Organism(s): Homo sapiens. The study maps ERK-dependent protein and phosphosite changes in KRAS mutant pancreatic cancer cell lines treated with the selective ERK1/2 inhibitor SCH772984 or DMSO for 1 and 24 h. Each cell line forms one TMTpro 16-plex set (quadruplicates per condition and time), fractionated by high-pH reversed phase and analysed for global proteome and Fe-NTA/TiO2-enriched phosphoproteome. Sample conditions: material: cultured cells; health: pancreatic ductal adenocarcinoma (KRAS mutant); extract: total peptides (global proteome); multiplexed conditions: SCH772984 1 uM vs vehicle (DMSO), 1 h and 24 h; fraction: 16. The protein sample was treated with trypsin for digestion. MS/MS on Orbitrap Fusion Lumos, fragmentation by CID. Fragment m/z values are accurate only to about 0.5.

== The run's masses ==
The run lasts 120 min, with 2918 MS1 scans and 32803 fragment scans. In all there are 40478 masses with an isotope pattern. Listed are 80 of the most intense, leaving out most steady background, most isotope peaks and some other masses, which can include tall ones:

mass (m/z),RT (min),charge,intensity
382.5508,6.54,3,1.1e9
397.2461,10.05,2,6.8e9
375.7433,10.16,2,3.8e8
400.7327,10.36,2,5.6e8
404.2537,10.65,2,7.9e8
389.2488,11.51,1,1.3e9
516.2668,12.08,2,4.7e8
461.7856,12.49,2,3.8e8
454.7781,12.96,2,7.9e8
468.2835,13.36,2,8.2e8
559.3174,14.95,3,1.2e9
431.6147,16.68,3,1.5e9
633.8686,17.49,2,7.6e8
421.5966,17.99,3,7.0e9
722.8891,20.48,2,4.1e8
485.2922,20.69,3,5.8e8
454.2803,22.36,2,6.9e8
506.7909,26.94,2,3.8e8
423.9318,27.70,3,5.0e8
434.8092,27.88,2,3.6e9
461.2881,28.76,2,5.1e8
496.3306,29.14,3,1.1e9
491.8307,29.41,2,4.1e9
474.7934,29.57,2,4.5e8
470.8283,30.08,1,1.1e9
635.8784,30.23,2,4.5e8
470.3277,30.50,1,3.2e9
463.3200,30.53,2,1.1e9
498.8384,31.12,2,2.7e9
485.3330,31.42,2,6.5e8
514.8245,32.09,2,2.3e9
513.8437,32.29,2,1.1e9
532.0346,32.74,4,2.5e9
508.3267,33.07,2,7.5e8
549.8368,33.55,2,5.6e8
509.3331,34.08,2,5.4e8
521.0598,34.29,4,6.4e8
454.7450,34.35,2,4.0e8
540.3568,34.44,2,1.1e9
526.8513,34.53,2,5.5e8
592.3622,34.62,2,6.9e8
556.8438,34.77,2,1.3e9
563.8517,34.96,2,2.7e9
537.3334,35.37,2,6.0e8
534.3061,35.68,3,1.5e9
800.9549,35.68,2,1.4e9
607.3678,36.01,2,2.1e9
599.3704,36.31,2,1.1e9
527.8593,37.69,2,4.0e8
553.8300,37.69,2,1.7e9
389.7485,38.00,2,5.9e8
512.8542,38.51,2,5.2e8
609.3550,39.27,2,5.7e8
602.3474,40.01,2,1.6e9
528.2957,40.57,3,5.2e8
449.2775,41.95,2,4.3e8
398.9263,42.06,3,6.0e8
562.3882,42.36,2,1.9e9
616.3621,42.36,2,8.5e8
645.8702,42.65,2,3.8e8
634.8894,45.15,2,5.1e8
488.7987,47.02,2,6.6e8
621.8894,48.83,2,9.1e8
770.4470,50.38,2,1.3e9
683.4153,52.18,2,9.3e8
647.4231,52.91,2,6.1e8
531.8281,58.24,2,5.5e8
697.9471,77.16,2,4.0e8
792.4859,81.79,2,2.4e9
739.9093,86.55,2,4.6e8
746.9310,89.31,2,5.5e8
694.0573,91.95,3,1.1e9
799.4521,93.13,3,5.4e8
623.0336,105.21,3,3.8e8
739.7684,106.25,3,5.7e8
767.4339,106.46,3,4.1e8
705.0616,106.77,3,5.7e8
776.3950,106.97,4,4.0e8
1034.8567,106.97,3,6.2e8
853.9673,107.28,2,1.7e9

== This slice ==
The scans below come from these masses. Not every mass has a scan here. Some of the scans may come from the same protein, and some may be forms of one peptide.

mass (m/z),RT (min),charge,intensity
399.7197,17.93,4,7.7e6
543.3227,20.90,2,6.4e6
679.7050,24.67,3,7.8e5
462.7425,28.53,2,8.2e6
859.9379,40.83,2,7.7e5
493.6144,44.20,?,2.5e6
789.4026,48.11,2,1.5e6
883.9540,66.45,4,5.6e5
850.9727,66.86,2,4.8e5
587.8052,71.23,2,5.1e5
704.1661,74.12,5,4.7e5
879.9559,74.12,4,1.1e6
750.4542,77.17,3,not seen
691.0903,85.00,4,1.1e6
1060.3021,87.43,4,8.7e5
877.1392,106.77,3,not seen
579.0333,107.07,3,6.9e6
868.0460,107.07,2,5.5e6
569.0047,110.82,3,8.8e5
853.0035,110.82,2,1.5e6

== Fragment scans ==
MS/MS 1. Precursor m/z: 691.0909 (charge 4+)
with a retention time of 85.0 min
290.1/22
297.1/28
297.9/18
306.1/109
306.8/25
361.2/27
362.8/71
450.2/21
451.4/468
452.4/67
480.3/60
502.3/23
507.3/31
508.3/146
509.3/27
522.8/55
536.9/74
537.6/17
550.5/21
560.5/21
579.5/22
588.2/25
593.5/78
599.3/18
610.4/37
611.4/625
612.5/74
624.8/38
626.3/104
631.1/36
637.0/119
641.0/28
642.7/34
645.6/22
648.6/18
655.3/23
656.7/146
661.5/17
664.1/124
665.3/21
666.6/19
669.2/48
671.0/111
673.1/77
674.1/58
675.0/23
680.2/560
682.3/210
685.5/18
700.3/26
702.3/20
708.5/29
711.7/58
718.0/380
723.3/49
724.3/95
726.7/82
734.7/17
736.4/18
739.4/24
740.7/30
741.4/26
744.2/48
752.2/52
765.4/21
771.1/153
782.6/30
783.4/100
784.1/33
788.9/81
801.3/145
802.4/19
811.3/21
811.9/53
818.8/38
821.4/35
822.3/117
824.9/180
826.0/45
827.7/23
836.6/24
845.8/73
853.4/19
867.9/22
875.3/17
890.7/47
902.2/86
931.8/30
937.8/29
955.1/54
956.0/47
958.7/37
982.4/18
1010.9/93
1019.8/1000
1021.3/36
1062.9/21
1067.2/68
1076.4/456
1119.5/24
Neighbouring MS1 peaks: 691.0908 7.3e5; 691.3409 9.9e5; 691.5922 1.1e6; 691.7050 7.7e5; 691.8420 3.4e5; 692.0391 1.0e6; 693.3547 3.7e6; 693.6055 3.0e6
Peptide call: C[Carbamidomethyl]EAFGWHAIIVDGHSVEELC[Carbamidomethyl]K[TMTpro]
Confidence: 99%
Assignments:
m/z 1019.8: b(18) 2+
m/z 611.4: y(2)
m/z 680.2: b(18) 3+
m/z 451.4: y(1)
m/z 1076.4: b(19) 2+
m/z 718.0: b(19) 3+
m/z 682.3: y(9) 2+
m/z 824.9: y(19) 3+
m/z 771.1: b(20) 3+
m/z 508.3: b(4)
m/z 801.3: y(18) 3+
m/z 306.1: y(2) 2+
m/z 724.3: y(3)
m/z 1010.9: b(18)-H2O 2+ or b(18)-NH3 2+
m/z 902.2: y(13) 2+
m/z 612.5: y(2) 13C
m/z 452.4: y(1) 13C
m/z 361.2: b(3)
m/z 509.3: b(4) 13C
m/z 290.1: b(2)

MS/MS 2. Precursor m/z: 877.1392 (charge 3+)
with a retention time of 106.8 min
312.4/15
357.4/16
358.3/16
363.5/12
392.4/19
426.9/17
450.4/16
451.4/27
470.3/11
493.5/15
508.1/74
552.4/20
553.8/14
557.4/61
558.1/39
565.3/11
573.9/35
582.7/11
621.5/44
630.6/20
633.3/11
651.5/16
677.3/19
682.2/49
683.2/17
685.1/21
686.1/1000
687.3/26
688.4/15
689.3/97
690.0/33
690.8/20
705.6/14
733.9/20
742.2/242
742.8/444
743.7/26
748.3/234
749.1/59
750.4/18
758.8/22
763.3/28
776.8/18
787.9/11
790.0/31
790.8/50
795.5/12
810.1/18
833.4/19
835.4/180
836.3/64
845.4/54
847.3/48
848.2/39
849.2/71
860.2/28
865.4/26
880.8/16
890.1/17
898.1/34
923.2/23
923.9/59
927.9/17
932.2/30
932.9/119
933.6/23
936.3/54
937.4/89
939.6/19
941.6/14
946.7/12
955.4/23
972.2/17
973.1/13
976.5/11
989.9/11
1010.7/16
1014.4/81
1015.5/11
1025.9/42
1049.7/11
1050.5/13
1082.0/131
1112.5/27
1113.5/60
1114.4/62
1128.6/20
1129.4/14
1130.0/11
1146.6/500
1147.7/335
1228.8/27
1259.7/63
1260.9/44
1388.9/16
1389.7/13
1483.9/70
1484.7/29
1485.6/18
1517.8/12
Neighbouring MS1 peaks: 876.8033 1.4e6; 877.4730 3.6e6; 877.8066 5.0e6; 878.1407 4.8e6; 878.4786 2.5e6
Peptide call: [TMTpro]-STPVPEVVQELPLTSPVDDFR
Confidence: 99%
Assignments:
m/z 686.1: b(10) 2+
m/z 1146.6: y(10)
m/z 742.8: b(11) 2+
m/z 1147.7: y(10) 13C
m/z 748.3: y(6)
m/z 835.4: y(7)
m/z 932.9: b(15)-H2O 2+ or b(15)-NH3 2+
m/z 689.3: b(4)
m/z 1014.4: b(7)
m/z 1483.9: b(11)
m/z 836.3: y(7) 13C
m/z 1259.7: y(11)
m/z 1113.5: b(8)
m/z 749.1: y(6) 13C
m/z 936.3: y(8)
m/z 1260.9: y(11) 13C
m/z 573.9: y(10) 2+
m/z 898.1: b(14) 2+
m/z 1484.7: b(11) 13C
m/z 758.8: y(13) 2+
m/z 630.6: y(11) 2+
m/z 1015.5: b(7) 13C

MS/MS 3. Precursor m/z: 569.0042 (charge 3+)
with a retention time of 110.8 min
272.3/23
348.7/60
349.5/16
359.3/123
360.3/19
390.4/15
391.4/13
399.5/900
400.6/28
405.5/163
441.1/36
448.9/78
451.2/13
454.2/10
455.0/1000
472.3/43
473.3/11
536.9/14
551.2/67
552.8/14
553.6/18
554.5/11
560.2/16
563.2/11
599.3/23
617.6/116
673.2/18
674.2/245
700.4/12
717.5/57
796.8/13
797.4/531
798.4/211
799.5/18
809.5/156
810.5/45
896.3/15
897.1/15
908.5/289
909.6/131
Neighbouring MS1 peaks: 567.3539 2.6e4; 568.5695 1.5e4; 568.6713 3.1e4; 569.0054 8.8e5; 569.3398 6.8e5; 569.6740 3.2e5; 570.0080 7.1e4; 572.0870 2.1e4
Peptide call: [TMTpro]-FFPLVPDLLSPR
Confidence: 99%
Assignments:
m/z 455.0: b(5) 2+
m/z 399.5: y(7) 2+
m/z 797.4: y(7)
m/z 908.5: b(5)
m/z 674.2: b(9) 2+
m/z 798.4: y(7) 13C
m/z 405.5: b(4) 2+
m/z 809.5: b(4)
m/z 909.6: b(5) 13C
m/z 359.3: y(3)
m/z 617.6: b(8) 2+
m/z 448.9: y(8) 2+
m/z 348.7: b(3) 2+
m/z 717.5: b(10) 2+
m/z 810.5: b(4) 13C
m/z 472.3: y(4)
m/z 272.3: y(2)
m/z 599.3: b(2)
m/z 360.3: y(3) 13C
m/z 700.4: y(6)
m/z 473.3: y(4) 13C

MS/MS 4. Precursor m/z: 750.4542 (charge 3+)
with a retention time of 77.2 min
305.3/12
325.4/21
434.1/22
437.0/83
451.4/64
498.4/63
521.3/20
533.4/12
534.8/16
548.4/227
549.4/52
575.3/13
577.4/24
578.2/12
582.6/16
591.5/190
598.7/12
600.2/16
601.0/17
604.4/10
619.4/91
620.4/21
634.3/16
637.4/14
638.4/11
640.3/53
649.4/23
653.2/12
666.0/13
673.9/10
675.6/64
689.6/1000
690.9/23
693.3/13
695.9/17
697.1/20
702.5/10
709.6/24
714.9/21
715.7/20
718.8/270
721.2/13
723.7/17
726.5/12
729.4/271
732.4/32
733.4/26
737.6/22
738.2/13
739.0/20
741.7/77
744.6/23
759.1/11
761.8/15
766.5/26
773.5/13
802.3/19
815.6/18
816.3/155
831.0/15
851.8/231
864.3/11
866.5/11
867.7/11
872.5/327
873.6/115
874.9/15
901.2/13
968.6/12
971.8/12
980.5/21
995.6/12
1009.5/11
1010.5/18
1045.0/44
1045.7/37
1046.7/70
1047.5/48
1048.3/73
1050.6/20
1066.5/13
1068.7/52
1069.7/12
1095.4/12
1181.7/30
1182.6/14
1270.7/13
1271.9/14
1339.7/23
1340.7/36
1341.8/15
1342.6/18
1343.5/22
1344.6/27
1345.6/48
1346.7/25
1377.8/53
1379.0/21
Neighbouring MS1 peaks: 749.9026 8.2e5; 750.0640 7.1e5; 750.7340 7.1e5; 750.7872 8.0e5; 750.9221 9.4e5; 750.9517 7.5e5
Peptide call: [TMTpro]-K[TMTpro]EEWPVPGVAPK[TMTpro]
Confidence: 99%
Assignments:
m/z 689.6: b(6) 2+
m/z 872.5: y(6)
m/z 729.4: b(7)-H2O 2+ or b(7)-NH3 2+
m/z 851.8: b(10) 2+
m/z 548.4: y(2)
m/z 591.5: b(4) 2+
m/z 816.3: b(9) 2+
m/z 873.6: y(6) 13C
m/z 619.4: y(3)
m/z 437.0: y(6) 2+
m/z 451.4: y(1)
m/z 498.4: b(3) 2+
m/z 1377.8: b(6)
m/z 549.4: y(2) 13C
m/z 1068.7: y(8)
m/z 1181.7: b(4)
m/z 766.5: b(8) 2+
m/z 709.6: a(1)
m/z 737.6: b(1)
m/z 1379.0: b(6) 13C
m/z 620.4: y(3) 13C
m/z 1182.6: b(4) 13C
m/z 1069.7: y(8) 13C

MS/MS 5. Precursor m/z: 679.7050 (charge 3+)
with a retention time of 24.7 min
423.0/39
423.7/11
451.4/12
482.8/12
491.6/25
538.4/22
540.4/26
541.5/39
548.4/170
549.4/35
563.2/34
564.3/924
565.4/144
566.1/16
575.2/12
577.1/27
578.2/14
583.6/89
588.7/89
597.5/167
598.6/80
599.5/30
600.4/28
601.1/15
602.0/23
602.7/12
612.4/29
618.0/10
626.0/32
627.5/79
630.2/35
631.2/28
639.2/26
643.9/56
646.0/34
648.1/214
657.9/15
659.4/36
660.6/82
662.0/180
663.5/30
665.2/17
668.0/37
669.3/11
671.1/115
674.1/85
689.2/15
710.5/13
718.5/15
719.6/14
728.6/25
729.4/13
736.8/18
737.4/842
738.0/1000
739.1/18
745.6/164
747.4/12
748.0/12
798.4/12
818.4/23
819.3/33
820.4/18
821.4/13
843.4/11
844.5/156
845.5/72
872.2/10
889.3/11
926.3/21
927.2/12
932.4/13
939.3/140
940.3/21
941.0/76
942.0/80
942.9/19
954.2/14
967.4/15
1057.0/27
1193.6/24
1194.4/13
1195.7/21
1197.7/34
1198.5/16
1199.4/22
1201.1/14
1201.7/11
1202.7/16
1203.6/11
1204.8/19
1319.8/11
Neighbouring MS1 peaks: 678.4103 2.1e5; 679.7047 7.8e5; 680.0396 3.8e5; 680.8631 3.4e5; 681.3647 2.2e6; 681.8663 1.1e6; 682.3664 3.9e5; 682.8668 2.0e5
Peptide call: [TMTpro]-SGDPGPGPSHPAQPK[TMTpro]
Confidence: 99%
Assignments:
m/z 564.3: b(3)
m/z 737.4: y(12) 2+
m/z 548.4: y(2)
m/z 597.5: b(10) 2+
m/z 745.6: b(13) 2+
m/z 844.5: y(5)
m/z 565.4: b(3) 13C
m/z 583.6: y(8) 2+
m/z 588.7: b(10)-H2O 2+
m/z 674.1: precursor-H2O 3+
m/z 660.6: y(10) 2+
m/z 845.5: y(5) 13C
m/z 423.0: y(5) 2+
m/z 659.4: y(3)-NH3
m/z 549.4: y(2) 13C
m/z 646.0: b(11) 2+
m/z 1193.6: b(10)
m/z 1194.4: b(10) 13C

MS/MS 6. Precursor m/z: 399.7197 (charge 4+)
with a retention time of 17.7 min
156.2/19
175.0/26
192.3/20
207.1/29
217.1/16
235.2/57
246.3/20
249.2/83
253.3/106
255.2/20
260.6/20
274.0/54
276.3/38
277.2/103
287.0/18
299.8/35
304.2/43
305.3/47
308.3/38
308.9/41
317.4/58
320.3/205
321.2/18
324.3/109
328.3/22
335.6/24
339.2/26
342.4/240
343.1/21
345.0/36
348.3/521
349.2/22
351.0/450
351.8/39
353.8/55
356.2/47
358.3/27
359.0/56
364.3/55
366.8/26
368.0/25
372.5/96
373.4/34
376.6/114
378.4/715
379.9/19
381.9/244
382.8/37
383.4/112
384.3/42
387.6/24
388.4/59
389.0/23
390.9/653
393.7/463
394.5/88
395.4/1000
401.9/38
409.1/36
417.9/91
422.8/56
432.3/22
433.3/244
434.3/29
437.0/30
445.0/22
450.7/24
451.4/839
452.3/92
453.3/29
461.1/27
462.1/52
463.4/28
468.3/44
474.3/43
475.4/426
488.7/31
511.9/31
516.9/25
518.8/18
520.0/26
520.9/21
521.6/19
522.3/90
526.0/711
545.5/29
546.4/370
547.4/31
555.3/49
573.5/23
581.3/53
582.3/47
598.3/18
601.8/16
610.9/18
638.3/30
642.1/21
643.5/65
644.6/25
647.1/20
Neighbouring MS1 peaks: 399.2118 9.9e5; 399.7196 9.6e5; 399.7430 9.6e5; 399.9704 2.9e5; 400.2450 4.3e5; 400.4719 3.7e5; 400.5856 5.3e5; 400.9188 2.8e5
Peptide call: [TMTpro]-AGLTDQVSHHAR
Confidence: 99%
Assignments:
m/z 395.4: precursor-H2O 4+
m/z 451.4: b(10) 3+
m/z 526.0: y(9) 2+
m/z 348.3: a(1)
m/z 351.0: y(9) 3+
m/z 475.4: y(8) 2+
m/z 546.4: b(3)
m/z 381.9: b(5) 2+
m/z 433.3: b(2)
m/z 376.6: b(1)
m/z 383.4: y(3)
m/z 417.9: y(7) 2+
m/z 547.4: b(3) 13C
m/z 434.3: b(2) 13C
m/z 246.3: y(2)

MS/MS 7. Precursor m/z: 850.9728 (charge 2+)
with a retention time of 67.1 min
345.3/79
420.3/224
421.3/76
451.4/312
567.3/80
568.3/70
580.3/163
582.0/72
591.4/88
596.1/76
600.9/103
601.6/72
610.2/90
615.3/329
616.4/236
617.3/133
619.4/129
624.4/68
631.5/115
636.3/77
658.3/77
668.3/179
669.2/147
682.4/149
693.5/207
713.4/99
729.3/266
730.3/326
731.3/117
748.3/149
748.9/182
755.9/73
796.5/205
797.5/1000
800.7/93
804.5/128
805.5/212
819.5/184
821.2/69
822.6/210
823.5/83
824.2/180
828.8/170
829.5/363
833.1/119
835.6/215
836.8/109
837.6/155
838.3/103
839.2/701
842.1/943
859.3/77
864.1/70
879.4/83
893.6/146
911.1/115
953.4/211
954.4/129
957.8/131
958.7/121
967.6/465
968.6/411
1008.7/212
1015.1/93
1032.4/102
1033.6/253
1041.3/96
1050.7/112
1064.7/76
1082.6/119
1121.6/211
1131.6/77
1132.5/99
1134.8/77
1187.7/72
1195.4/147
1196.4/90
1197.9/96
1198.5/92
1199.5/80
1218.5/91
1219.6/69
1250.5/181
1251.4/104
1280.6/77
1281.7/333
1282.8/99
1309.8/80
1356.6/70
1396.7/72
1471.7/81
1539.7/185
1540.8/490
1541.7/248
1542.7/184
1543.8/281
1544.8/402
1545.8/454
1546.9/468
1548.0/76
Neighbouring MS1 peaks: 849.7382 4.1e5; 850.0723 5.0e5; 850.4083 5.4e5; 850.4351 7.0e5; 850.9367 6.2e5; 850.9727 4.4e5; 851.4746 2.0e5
Peptide call: [TMTpro]-SNLEMEIEK[TMTpro]
Confidence: 99%
Assignments:
m/z 842.1: precursor-H2O 2+
m/z 451.4: y(1)
m/z 1008.7: b(6)
m/z 805.5: y(4)-NH3
m/z 1121.6: b(7)
m/z 953.4: y(5)
m/z 822.6: y(4)
m/z 693.5: y(3)
m/z 1250.5: b(8)
m/z 580.3: y(2)
m/z 748.3: b(4)
m/z 954.4: y(5) 13C
m/z 619.4: b(3)
m/z 804.5: y(4)-H2O
m/z 1082.6: y(6)
m/z 1251.4: b(8) 13C
m/z 591.4: a(3)
m/z 823.5: y(4) 13C
m/z 879.4: b(5)
m/z 1309.8: y(8)
m/z 1064.7: y(6)-H2O
m/z 601.6: b(3)-H2O

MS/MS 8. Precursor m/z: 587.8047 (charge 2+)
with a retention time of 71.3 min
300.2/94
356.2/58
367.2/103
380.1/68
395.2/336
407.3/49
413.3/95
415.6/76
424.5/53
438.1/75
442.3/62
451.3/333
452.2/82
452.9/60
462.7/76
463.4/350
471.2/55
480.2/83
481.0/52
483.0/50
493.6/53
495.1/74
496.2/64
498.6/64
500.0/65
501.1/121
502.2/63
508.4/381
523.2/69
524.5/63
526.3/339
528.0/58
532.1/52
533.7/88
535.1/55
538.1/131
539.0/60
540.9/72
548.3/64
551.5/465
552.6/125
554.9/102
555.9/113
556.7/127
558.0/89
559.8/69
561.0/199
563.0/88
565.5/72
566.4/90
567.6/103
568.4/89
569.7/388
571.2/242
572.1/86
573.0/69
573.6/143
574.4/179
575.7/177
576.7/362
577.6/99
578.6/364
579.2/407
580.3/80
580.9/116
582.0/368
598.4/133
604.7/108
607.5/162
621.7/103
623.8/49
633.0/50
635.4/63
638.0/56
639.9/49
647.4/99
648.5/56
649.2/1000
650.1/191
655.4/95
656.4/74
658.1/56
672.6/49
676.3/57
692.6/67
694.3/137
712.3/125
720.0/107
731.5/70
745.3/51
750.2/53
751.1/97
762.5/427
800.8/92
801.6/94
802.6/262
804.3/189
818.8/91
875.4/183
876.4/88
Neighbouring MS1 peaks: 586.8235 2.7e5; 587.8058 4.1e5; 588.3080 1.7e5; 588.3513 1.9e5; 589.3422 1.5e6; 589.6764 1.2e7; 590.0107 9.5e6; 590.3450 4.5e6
Peptide call: [TMTpro]-FM[Oxidation]LC[Carbamidomethyl]AGR
Confidence: 80%
Could also be: another sequence or form (20%)
Assignments:
m/z 579.2: precursor-H2O 2+
m/z 463.4: y(4)
m/z 571.2: a(2)
m/z 694.3: b(3)-H2O
m/z 712.3: b(3)

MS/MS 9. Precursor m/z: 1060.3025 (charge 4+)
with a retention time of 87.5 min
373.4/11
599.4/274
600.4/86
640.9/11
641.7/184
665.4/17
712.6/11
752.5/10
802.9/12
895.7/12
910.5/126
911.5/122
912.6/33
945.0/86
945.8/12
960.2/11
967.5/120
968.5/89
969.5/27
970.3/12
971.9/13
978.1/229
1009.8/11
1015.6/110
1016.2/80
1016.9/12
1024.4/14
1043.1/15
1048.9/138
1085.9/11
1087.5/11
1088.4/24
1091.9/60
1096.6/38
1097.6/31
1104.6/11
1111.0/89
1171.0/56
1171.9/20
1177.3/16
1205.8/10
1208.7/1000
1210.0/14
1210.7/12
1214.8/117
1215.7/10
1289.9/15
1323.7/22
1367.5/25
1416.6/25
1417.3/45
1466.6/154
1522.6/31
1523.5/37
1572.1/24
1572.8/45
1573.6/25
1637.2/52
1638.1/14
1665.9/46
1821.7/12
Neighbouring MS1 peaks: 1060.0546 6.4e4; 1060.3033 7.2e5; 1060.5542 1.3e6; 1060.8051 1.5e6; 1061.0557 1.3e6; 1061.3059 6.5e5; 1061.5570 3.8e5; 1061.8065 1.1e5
Peptide call: [TMTpro]-SC[Carbamidomethyl]LSPK[TMTpro]PPQGQEQQGQEDEVVLVEGPTLPETPR
Confidence: 90%
Assignments:
m/z 599.4: y(5)
m/z 641.7: b(6) 2+
m/z 910.5: y(8)
m/z 967.5: y(9)
m/z 968.5: y(9) 13C
m/z 600.4: y(5) 13C
m/z 1171.0: b(16)-H2O 2+
m/z 1096.6: y(10)
m/z 1097.6: y(10) 13C
m/z 1522.6: b(22) 2+
m/z 1416.6: b(20) 2+
m/z 1572.1: b(23) 2+

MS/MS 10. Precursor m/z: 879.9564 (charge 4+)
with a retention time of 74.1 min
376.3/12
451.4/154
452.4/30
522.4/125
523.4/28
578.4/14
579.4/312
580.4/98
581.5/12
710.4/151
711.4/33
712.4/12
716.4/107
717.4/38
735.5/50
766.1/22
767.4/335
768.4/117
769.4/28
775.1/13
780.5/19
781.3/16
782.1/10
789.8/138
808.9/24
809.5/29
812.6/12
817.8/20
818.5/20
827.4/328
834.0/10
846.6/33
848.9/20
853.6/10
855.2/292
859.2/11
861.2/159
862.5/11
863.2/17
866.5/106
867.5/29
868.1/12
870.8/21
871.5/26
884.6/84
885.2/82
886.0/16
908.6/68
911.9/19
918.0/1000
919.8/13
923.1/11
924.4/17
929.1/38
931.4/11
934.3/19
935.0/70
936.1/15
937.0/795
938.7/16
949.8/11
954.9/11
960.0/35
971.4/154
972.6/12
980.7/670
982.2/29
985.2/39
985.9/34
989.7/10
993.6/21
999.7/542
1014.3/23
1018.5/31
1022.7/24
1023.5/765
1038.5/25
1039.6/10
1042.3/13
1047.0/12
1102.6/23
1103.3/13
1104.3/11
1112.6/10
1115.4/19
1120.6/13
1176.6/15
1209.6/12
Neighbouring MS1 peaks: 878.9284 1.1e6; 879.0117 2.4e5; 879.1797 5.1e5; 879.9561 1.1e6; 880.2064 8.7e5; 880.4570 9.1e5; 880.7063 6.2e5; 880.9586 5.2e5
Peptide call: [TMTpro]-APQDPASMPC[Carbamidomethyl]TRPPSAPHYLTAVGMGAK[TMTpro]
Confidence: 99%
Assignments:
m/z 767.4: y(5)
m/z 827.4: b(20) 3+
m/z 579.4: y(3)
m/z 451.4: y(1)
m/z 971.4: b(7)
m/z 710.4: y(4)
m/z 789.8: b(19) 3+
m/z 522.4: y(2)
m/z 768.4: y(5) 13C
m/z 716.4: b(4)
m/z 866.5: y(6)
m/z 580.4: y(3) 13C
m/z 884.6: b(6)
m/z 985.2: b(16) 2+
m/z 717.4: b(4) 13C
m/z 711.4: y(4) 13C
m/z 452.4: y(1) 13C
m/z 523.4: y(2) 13C
m/z 1038.5: y(8)
m/z 808.9: b(12) 2+
m/z 1102.6: b(8)
m/z 972.6: b(7) 13C
m/z 1039.6: y(8) 13C

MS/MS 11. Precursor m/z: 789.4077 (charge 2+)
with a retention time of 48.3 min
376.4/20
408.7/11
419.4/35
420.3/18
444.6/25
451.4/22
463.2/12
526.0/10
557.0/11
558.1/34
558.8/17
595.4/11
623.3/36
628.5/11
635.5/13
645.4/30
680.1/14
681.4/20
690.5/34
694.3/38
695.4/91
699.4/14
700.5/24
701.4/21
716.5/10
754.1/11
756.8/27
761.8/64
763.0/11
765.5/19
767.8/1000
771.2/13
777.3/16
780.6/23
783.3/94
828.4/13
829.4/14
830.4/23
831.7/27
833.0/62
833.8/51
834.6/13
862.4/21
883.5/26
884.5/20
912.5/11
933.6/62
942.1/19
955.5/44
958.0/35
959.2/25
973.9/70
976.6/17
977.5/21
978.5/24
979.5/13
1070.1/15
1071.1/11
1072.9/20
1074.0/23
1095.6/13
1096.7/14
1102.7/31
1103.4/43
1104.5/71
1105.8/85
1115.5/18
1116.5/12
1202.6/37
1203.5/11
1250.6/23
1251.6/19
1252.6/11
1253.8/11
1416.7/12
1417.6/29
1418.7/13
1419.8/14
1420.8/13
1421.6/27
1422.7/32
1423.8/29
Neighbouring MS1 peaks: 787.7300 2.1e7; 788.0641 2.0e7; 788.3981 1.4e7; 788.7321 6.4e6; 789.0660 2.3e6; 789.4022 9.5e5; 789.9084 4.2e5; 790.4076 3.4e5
Peptide call: [TMTpro]-ASC[Carbamidomethyl]PAAAPLMER
Confidence: 90%
Assignments:
m/z 933.6: b(7)
m/z 955.5: y(9)
m/z 1202.6: y(11)
m/z 623.3: b(3)
m/z 645.4: y(5)
m/z 862.4: b(6)
m/z 376.4: b(1)
m/z 1203.5: y(11) 13C

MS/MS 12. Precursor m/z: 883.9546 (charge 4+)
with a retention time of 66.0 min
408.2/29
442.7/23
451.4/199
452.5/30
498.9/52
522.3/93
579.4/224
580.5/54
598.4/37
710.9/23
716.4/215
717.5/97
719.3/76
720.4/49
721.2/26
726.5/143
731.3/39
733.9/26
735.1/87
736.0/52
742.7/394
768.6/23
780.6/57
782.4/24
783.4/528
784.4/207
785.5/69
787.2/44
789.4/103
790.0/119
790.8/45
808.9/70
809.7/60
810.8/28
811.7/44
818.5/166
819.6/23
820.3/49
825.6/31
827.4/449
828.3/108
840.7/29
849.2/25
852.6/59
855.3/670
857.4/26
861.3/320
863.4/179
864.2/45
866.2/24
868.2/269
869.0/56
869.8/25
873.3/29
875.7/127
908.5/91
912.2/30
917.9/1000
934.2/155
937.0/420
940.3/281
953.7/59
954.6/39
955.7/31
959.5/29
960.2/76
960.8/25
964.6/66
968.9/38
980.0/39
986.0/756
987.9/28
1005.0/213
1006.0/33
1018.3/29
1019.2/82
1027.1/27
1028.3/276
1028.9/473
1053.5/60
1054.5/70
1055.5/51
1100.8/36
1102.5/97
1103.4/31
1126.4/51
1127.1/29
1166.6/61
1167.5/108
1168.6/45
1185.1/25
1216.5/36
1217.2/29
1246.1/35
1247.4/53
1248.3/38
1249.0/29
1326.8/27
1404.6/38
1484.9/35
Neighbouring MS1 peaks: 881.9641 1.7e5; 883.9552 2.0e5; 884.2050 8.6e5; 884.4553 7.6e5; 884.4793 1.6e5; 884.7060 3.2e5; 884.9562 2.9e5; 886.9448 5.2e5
Relative to scan 10, this peptide measures about 15.99 Da heavier. The peaks in common include scan 10's b(4), b(8), b(19) 3+, b(20) 3+, y(1), y(2) and y(3). Shifted by that mass: that scan's y(4) to 726.5, y(5) to 783.4.
Peptide call: [TMTpro]-APQDPASMPC[Carbamidomethyl]TRPPSAPHYLTAVGM[Oxidation]GAK[TMTpro]
Confidence: 99%
Assignments:
m/z 917.9: b(23) 3+
m/z 855.3: y(21) 3+
m/z 783.4: y(5)
m/z 827.4: b(20) 3+
m/z 1028.3: y(17)-H2O 2+ or b(27) 3+
m/z 579.4: y(3)
m/z 716.4: b(4)
m/z 784.4: y(5) 13C
m/z 451.4: y(1)
m/z 818.5: y(13) 2+
m/z 726.5: y(4)
m/z 1167.5: y(19) 2+
m/z 789.4: b(19) 3+
m/z 717.5: b(4) 13C
m/z 1102.5: b(8)
m/z 522.3: y(2)
m/z 953.7: y(7)
m/z 580.5: y(3) 13C
m/z 1103.4: b(8) 13C
m/z 452.5: y(1) 13C

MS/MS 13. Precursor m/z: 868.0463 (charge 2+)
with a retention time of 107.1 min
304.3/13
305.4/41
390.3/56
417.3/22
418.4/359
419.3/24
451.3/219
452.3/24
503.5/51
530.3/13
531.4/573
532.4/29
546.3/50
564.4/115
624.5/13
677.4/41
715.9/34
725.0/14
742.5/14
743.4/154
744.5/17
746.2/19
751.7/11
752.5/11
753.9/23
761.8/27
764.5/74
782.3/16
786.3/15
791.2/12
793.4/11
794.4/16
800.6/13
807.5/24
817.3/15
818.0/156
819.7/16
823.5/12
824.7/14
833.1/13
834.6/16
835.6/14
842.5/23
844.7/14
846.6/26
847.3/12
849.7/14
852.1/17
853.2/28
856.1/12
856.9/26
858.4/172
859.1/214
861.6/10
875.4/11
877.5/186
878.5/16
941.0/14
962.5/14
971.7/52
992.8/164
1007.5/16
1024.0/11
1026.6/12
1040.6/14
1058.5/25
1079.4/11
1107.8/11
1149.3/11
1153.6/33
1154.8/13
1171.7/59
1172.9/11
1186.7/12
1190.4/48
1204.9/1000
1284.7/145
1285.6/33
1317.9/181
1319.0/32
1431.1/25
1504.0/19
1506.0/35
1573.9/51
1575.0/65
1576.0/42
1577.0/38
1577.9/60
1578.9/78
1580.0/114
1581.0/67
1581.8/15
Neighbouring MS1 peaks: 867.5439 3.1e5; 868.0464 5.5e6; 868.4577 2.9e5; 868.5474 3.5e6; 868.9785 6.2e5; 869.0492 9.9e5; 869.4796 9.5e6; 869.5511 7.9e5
Peptide call: [TMTpro]-LIPDDLSLLK[TMTpro]
Confidence: 99%
Assignments:
m/z 1204.9: y(8)
m/z 531.4: b(2)
m/z 418.4: b(1)
m/z 451.3: y(1)
m/z 859.1: precursor-H2O 2+
m/z 877.5: y(5)
m/z 1317.9: y(9)
m/z 858.4: b(5)
m/z 992.8: y(6)
m/z 743.4: b(4)
m/z 1284.7: b(9)
m/z 564.4: y(2)
m/z 764.5: y(4)
m/z 1171.7: b(8)
m/z 390.3: a(1)
m/z 971.7: b(6)
m/z 503.5: a(2)
m/z 677.4: y(3)
m/z 1153.6: b(8)-H2O
m/z 1285.6: b(9) 13C
m/z 1319.0: y(9) 13C
m/z 532.4: b(2) 13C
m/z 1058.5: b(7)
m/z 419.3: b(1) 13C
m/z 452.3: y(1) 13C
m/z 744.5: b(4) 13C
m/z 878.5: y(5) 13C
m/z 1154.8: b(8)-H2O 13C

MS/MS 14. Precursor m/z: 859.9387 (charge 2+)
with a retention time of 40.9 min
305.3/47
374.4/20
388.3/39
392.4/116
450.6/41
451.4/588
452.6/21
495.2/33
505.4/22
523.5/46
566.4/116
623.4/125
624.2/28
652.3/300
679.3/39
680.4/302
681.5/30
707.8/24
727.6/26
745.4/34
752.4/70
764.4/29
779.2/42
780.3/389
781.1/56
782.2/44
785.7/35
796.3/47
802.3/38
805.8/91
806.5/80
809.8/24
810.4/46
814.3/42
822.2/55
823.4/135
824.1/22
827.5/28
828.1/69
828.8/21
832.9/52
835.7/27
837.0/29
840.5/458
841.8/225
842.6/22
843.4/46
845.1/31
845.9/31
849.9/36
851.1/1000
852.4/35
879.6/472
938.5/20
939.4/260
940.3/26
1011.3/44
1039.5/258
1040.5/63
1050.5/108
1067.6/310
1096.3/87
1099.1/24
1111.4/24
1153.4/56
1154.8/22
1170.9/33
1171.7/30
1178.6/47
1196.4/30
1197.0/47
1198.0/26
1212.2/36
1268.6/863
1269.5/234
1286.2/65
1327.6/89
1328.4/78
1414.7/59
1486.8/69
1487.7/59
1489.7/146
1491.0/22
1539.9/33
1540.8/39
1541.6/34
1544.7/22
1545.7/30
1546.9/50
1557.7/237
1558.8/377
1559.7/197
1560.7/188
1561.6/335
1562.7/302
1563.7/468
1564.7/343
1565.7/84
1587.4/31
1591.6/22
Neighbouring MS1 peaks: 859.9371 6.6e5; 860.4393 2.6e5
Peptide call: [TMTpro]-SMEQVC[Carbamidomethyl]GGDK[TMTpro]
Confidence: 99%
Assignments:
m/z 851.1: precursor-H2O 2+
m/z 1268.6: b(9)
m/z 451.4: y(1)
m/z 879.6: b(5)
m/z 840.5: y(5)
m/z 780.3: b(4)
m/z 1067.6: y(7)
m/z 680.4: y(4)
m/z 652.3: b(3)
m/z 939.4: y(6)
m/z 1039.5: b(6)
m/z 1269.5: b(9) 13C
m/z 823.4: y(5)-NH3
m/z 623.4: y(3)
m/z 566.4: y(2)
m/z 392.4: b(1)
m/z 1050.5: y(7)-NH3
m/z 1327.6: y(9)
m/z 1328.4: y(9) 13C
m/z 752.4: a(4)
m/z 1040.5: b(6) 13C
m/z 1153.4: b(8)
m/z 781.1: b(4) 13C
m/z 1178.6: y(8)-H2O
m/z 681.5: y(4) 13C
m/z 624.2: y(3) 13C
m/z 940.3: y(6) 13C
m/z 505.4: b(2)-H2O

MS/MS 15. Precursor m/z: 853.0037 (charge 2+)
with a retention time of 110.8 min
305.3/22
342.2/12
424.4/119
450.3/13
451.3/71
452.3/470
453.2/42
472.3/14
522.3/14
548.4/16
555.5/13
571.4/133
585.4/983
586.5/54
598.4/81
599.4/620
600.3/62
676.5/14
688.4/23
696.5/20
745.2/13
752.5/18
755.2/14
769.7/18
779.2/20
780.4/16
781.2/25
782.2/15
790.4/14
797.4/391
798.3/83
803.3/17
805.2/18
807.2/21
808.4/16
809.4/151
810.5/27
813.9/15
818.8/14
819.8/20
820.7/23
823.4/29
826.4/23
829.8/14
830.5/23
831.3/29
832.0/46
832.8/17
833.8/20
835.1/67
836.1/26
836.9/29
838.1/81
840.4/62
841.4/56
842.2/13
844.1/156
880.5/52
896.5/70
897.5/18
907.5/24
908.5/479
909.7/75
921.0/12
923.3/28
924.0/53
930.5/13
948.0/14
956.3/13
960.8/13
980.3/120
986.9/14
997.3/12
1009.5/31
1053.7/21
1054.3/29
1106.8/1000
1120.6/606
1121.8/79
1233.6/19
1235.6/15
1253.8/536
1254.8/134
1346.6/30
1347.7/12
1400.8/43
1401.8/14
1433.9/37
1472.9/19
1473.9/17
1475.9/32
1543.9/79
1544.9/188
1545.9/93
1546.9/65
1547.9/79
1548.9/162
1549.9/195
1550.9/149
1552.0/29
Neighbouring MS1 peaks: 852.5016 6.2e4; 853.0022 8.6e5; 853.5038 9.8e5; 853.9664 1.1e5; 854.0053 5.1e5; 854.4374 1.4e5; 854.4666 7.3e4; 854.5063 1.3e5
The same neutral mass as scan 3, at another charge and at about the same time. Recurring here: scan 3's b(2), b(4), b(5), y(4) and y(7).
Peptide call: [TMTpro]-FFPLVPDLLSPR
Confidence: 99%
Assignments:
m/z 1106.8: y(10)
m/z 585.4: y(5)
m/z 599.4: b(2)
m/z 1120.6: b(7)
m/z 1253.8: y(11)
m/z 908.5: b(5)
m/z 452.3: b(1)
m/z 797.4: y(7)
m/z 844.1: precursor-H2O 2+
m/z 809.4: b(4)
m/z 1254.8: y(11) 13C
m/z 571.4: a(2)
m/z 424.4: a(1)
m/z 798.3: y(7) 13C
m/z 1121.8: b(7) 13C
m/z 909.7: b(5) 13C
m/z 896.5: y(8)
m/z 600.3: b(2) 13C
m/z 586.5: y(5) 13C
m/z 880.5: a(5)
m/z 453.2: b(1) 13C
m/z 1433.9: b(10)
m/z 810.5: b(4) 13C
m/z 696.5: b(3)
m/z 897.5: y(8) 13C
m/z 472.3: y(4)

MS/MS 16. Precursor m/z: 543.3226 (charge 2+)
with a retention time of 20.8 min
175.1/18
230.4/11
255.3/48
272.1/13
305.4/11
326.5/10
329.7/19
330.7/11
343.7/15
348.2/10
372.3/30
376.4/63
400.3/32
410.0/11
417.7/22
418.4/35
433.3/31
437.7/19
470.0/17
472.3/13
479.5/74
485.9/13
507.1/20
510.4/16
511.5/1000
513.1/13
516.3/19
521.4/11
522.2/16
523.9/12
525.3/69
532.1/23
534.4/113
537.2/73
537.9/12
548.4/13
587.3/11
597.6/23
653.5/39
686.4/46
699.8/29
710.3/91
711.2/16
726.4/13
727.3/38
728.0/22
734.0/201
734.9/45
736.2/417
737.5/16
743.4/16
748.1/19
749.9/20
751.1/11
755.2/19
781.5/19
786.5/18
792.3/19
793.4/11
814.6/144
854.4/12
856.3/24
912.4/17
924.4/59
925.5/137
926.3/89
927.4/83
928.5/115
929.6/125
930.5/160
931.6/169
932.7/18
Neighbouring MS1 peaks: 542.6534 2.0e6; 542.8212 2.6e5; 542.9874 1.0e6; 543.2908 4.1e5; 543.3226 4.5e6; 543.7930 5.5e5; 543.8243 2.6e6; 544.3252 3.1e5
Peptide call: [TMTpro]-AGPGVGAPR
Confidence: 90%
Assignments:
m/z 814.6: b(7)
m/z 534.4: precursor-H2O 2+
m/z 710.3: y(8)
m/z 376.4: b(1)
m/z 255.3: y(2)-NH3
m/z 686.4: b(5)
m/z 653.5: y(7)
m/z 400.3: y(4)
m/z 433.3: b(2)
m/z 711.2: y(8) 13C

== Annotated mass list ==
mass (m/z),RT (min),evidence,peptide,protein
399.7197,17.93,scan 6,[TMTpro]-AGLTDQVSHHAR,ATL2
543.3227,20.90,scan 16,[TMTpro]-AGPGVGAPR,PPP1R18
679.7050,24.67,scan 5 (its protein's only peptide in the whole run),[TMTpro]-SGDPGPGPSHPAQPK[TMTpro],PROSER2 (rests on one peptide)
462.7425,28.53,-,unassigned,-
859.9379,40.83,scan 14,[TMTpro]-SMEQVC[Carbamidomethyl]GGDK[TMTpro],ATL2
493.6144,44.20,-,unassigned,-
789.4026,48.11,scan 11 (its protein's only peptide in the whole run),[TMTpro]-ASC[Carbamidomethyl]PAAAPLMER,PPCDC (rests on one peptide)
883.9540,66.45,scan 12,[TMTpro]-APQDPASMPC[Carbamidomethyl]TRPPSAPHYLTAVGM[Oxidation]GAK[TMTpro],EPHA2
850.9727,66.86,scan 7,[TMTpro]-SNLEMEIEK[TMTpro],CD2AP
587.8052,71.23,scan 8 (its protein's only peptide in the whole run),[TMTpro]-FM[Oxidation]LC[Carbamidomethyl]AGR (uncertain),"KLK3, if the peptide is right (rests on one peptide)"
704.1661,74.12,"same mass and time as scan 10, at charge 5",[TMTpro]-APQDPASMPC[Carbamidomethyl]TRPPSAPHYLTAVGMGAK[TMTpro],EPHA2
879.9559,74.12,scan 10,[TMTpro]-APQDPASMPC[Carbamidomethyl]TRPPSAPHYLTAVGMGAK[TMTpro],EPHA2
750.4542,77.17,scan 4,[TMTpro]-K[TMTpro]EEWPVPGVAPK[TMTpro],PPP1R18
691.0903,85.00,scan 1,C[Carbamidomethyl]EAFGWHAIIVDGHSVEELC[Carbamidomethyl]K[TMTpro],TKT
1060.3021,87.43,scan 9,[TMTpro]-SC[Carbamidomethyl]LSPK[TMTpro]PPQGQEQQGQEDEVVLVEGPTLPETPR,NFATC2IP
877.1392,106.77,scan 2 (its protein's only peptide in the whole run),[TMTpro]-STPVPEVVQELPLTSPVDDFR,OCLN (rests on one peptide)
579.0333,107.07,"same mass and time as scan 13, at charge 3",[TMTpro]-LIPDDLSLLK[TMTpro],NFATC2IP
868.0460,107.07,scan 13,[TMTpro]-LIPDDLSLLK[TMTpro],NFATC2IP
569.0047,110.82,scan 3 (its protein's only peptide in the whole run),[TMTpro]-FFPLVPDLLSPR,HEMK2 (rests on one peptide)
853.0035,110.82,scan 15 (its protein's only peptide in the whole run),[TMTpro]-FFPLVPDLLSPR,HEMK2 (rests on one peptide)

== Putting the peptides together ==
- Scans 4 and 16: 2 peptides of Phostensin (PPP1R18, Q6NYC8). These scans cover residues 279-290 and 458-466 of its 613 residues.
- Scans 6 and 14: 2 peptides of Atlastin-2 (ATL2, Q8NHH9). These scans cover residues 397-406 and 568-579 of its 583 residues.
- Scans 9 and 13: 2 peptides of NFATC2-interacting protein (NFATC2IP, Q8NCF5). These scans cover residues 136-145 and 231-263 of its 419 residues.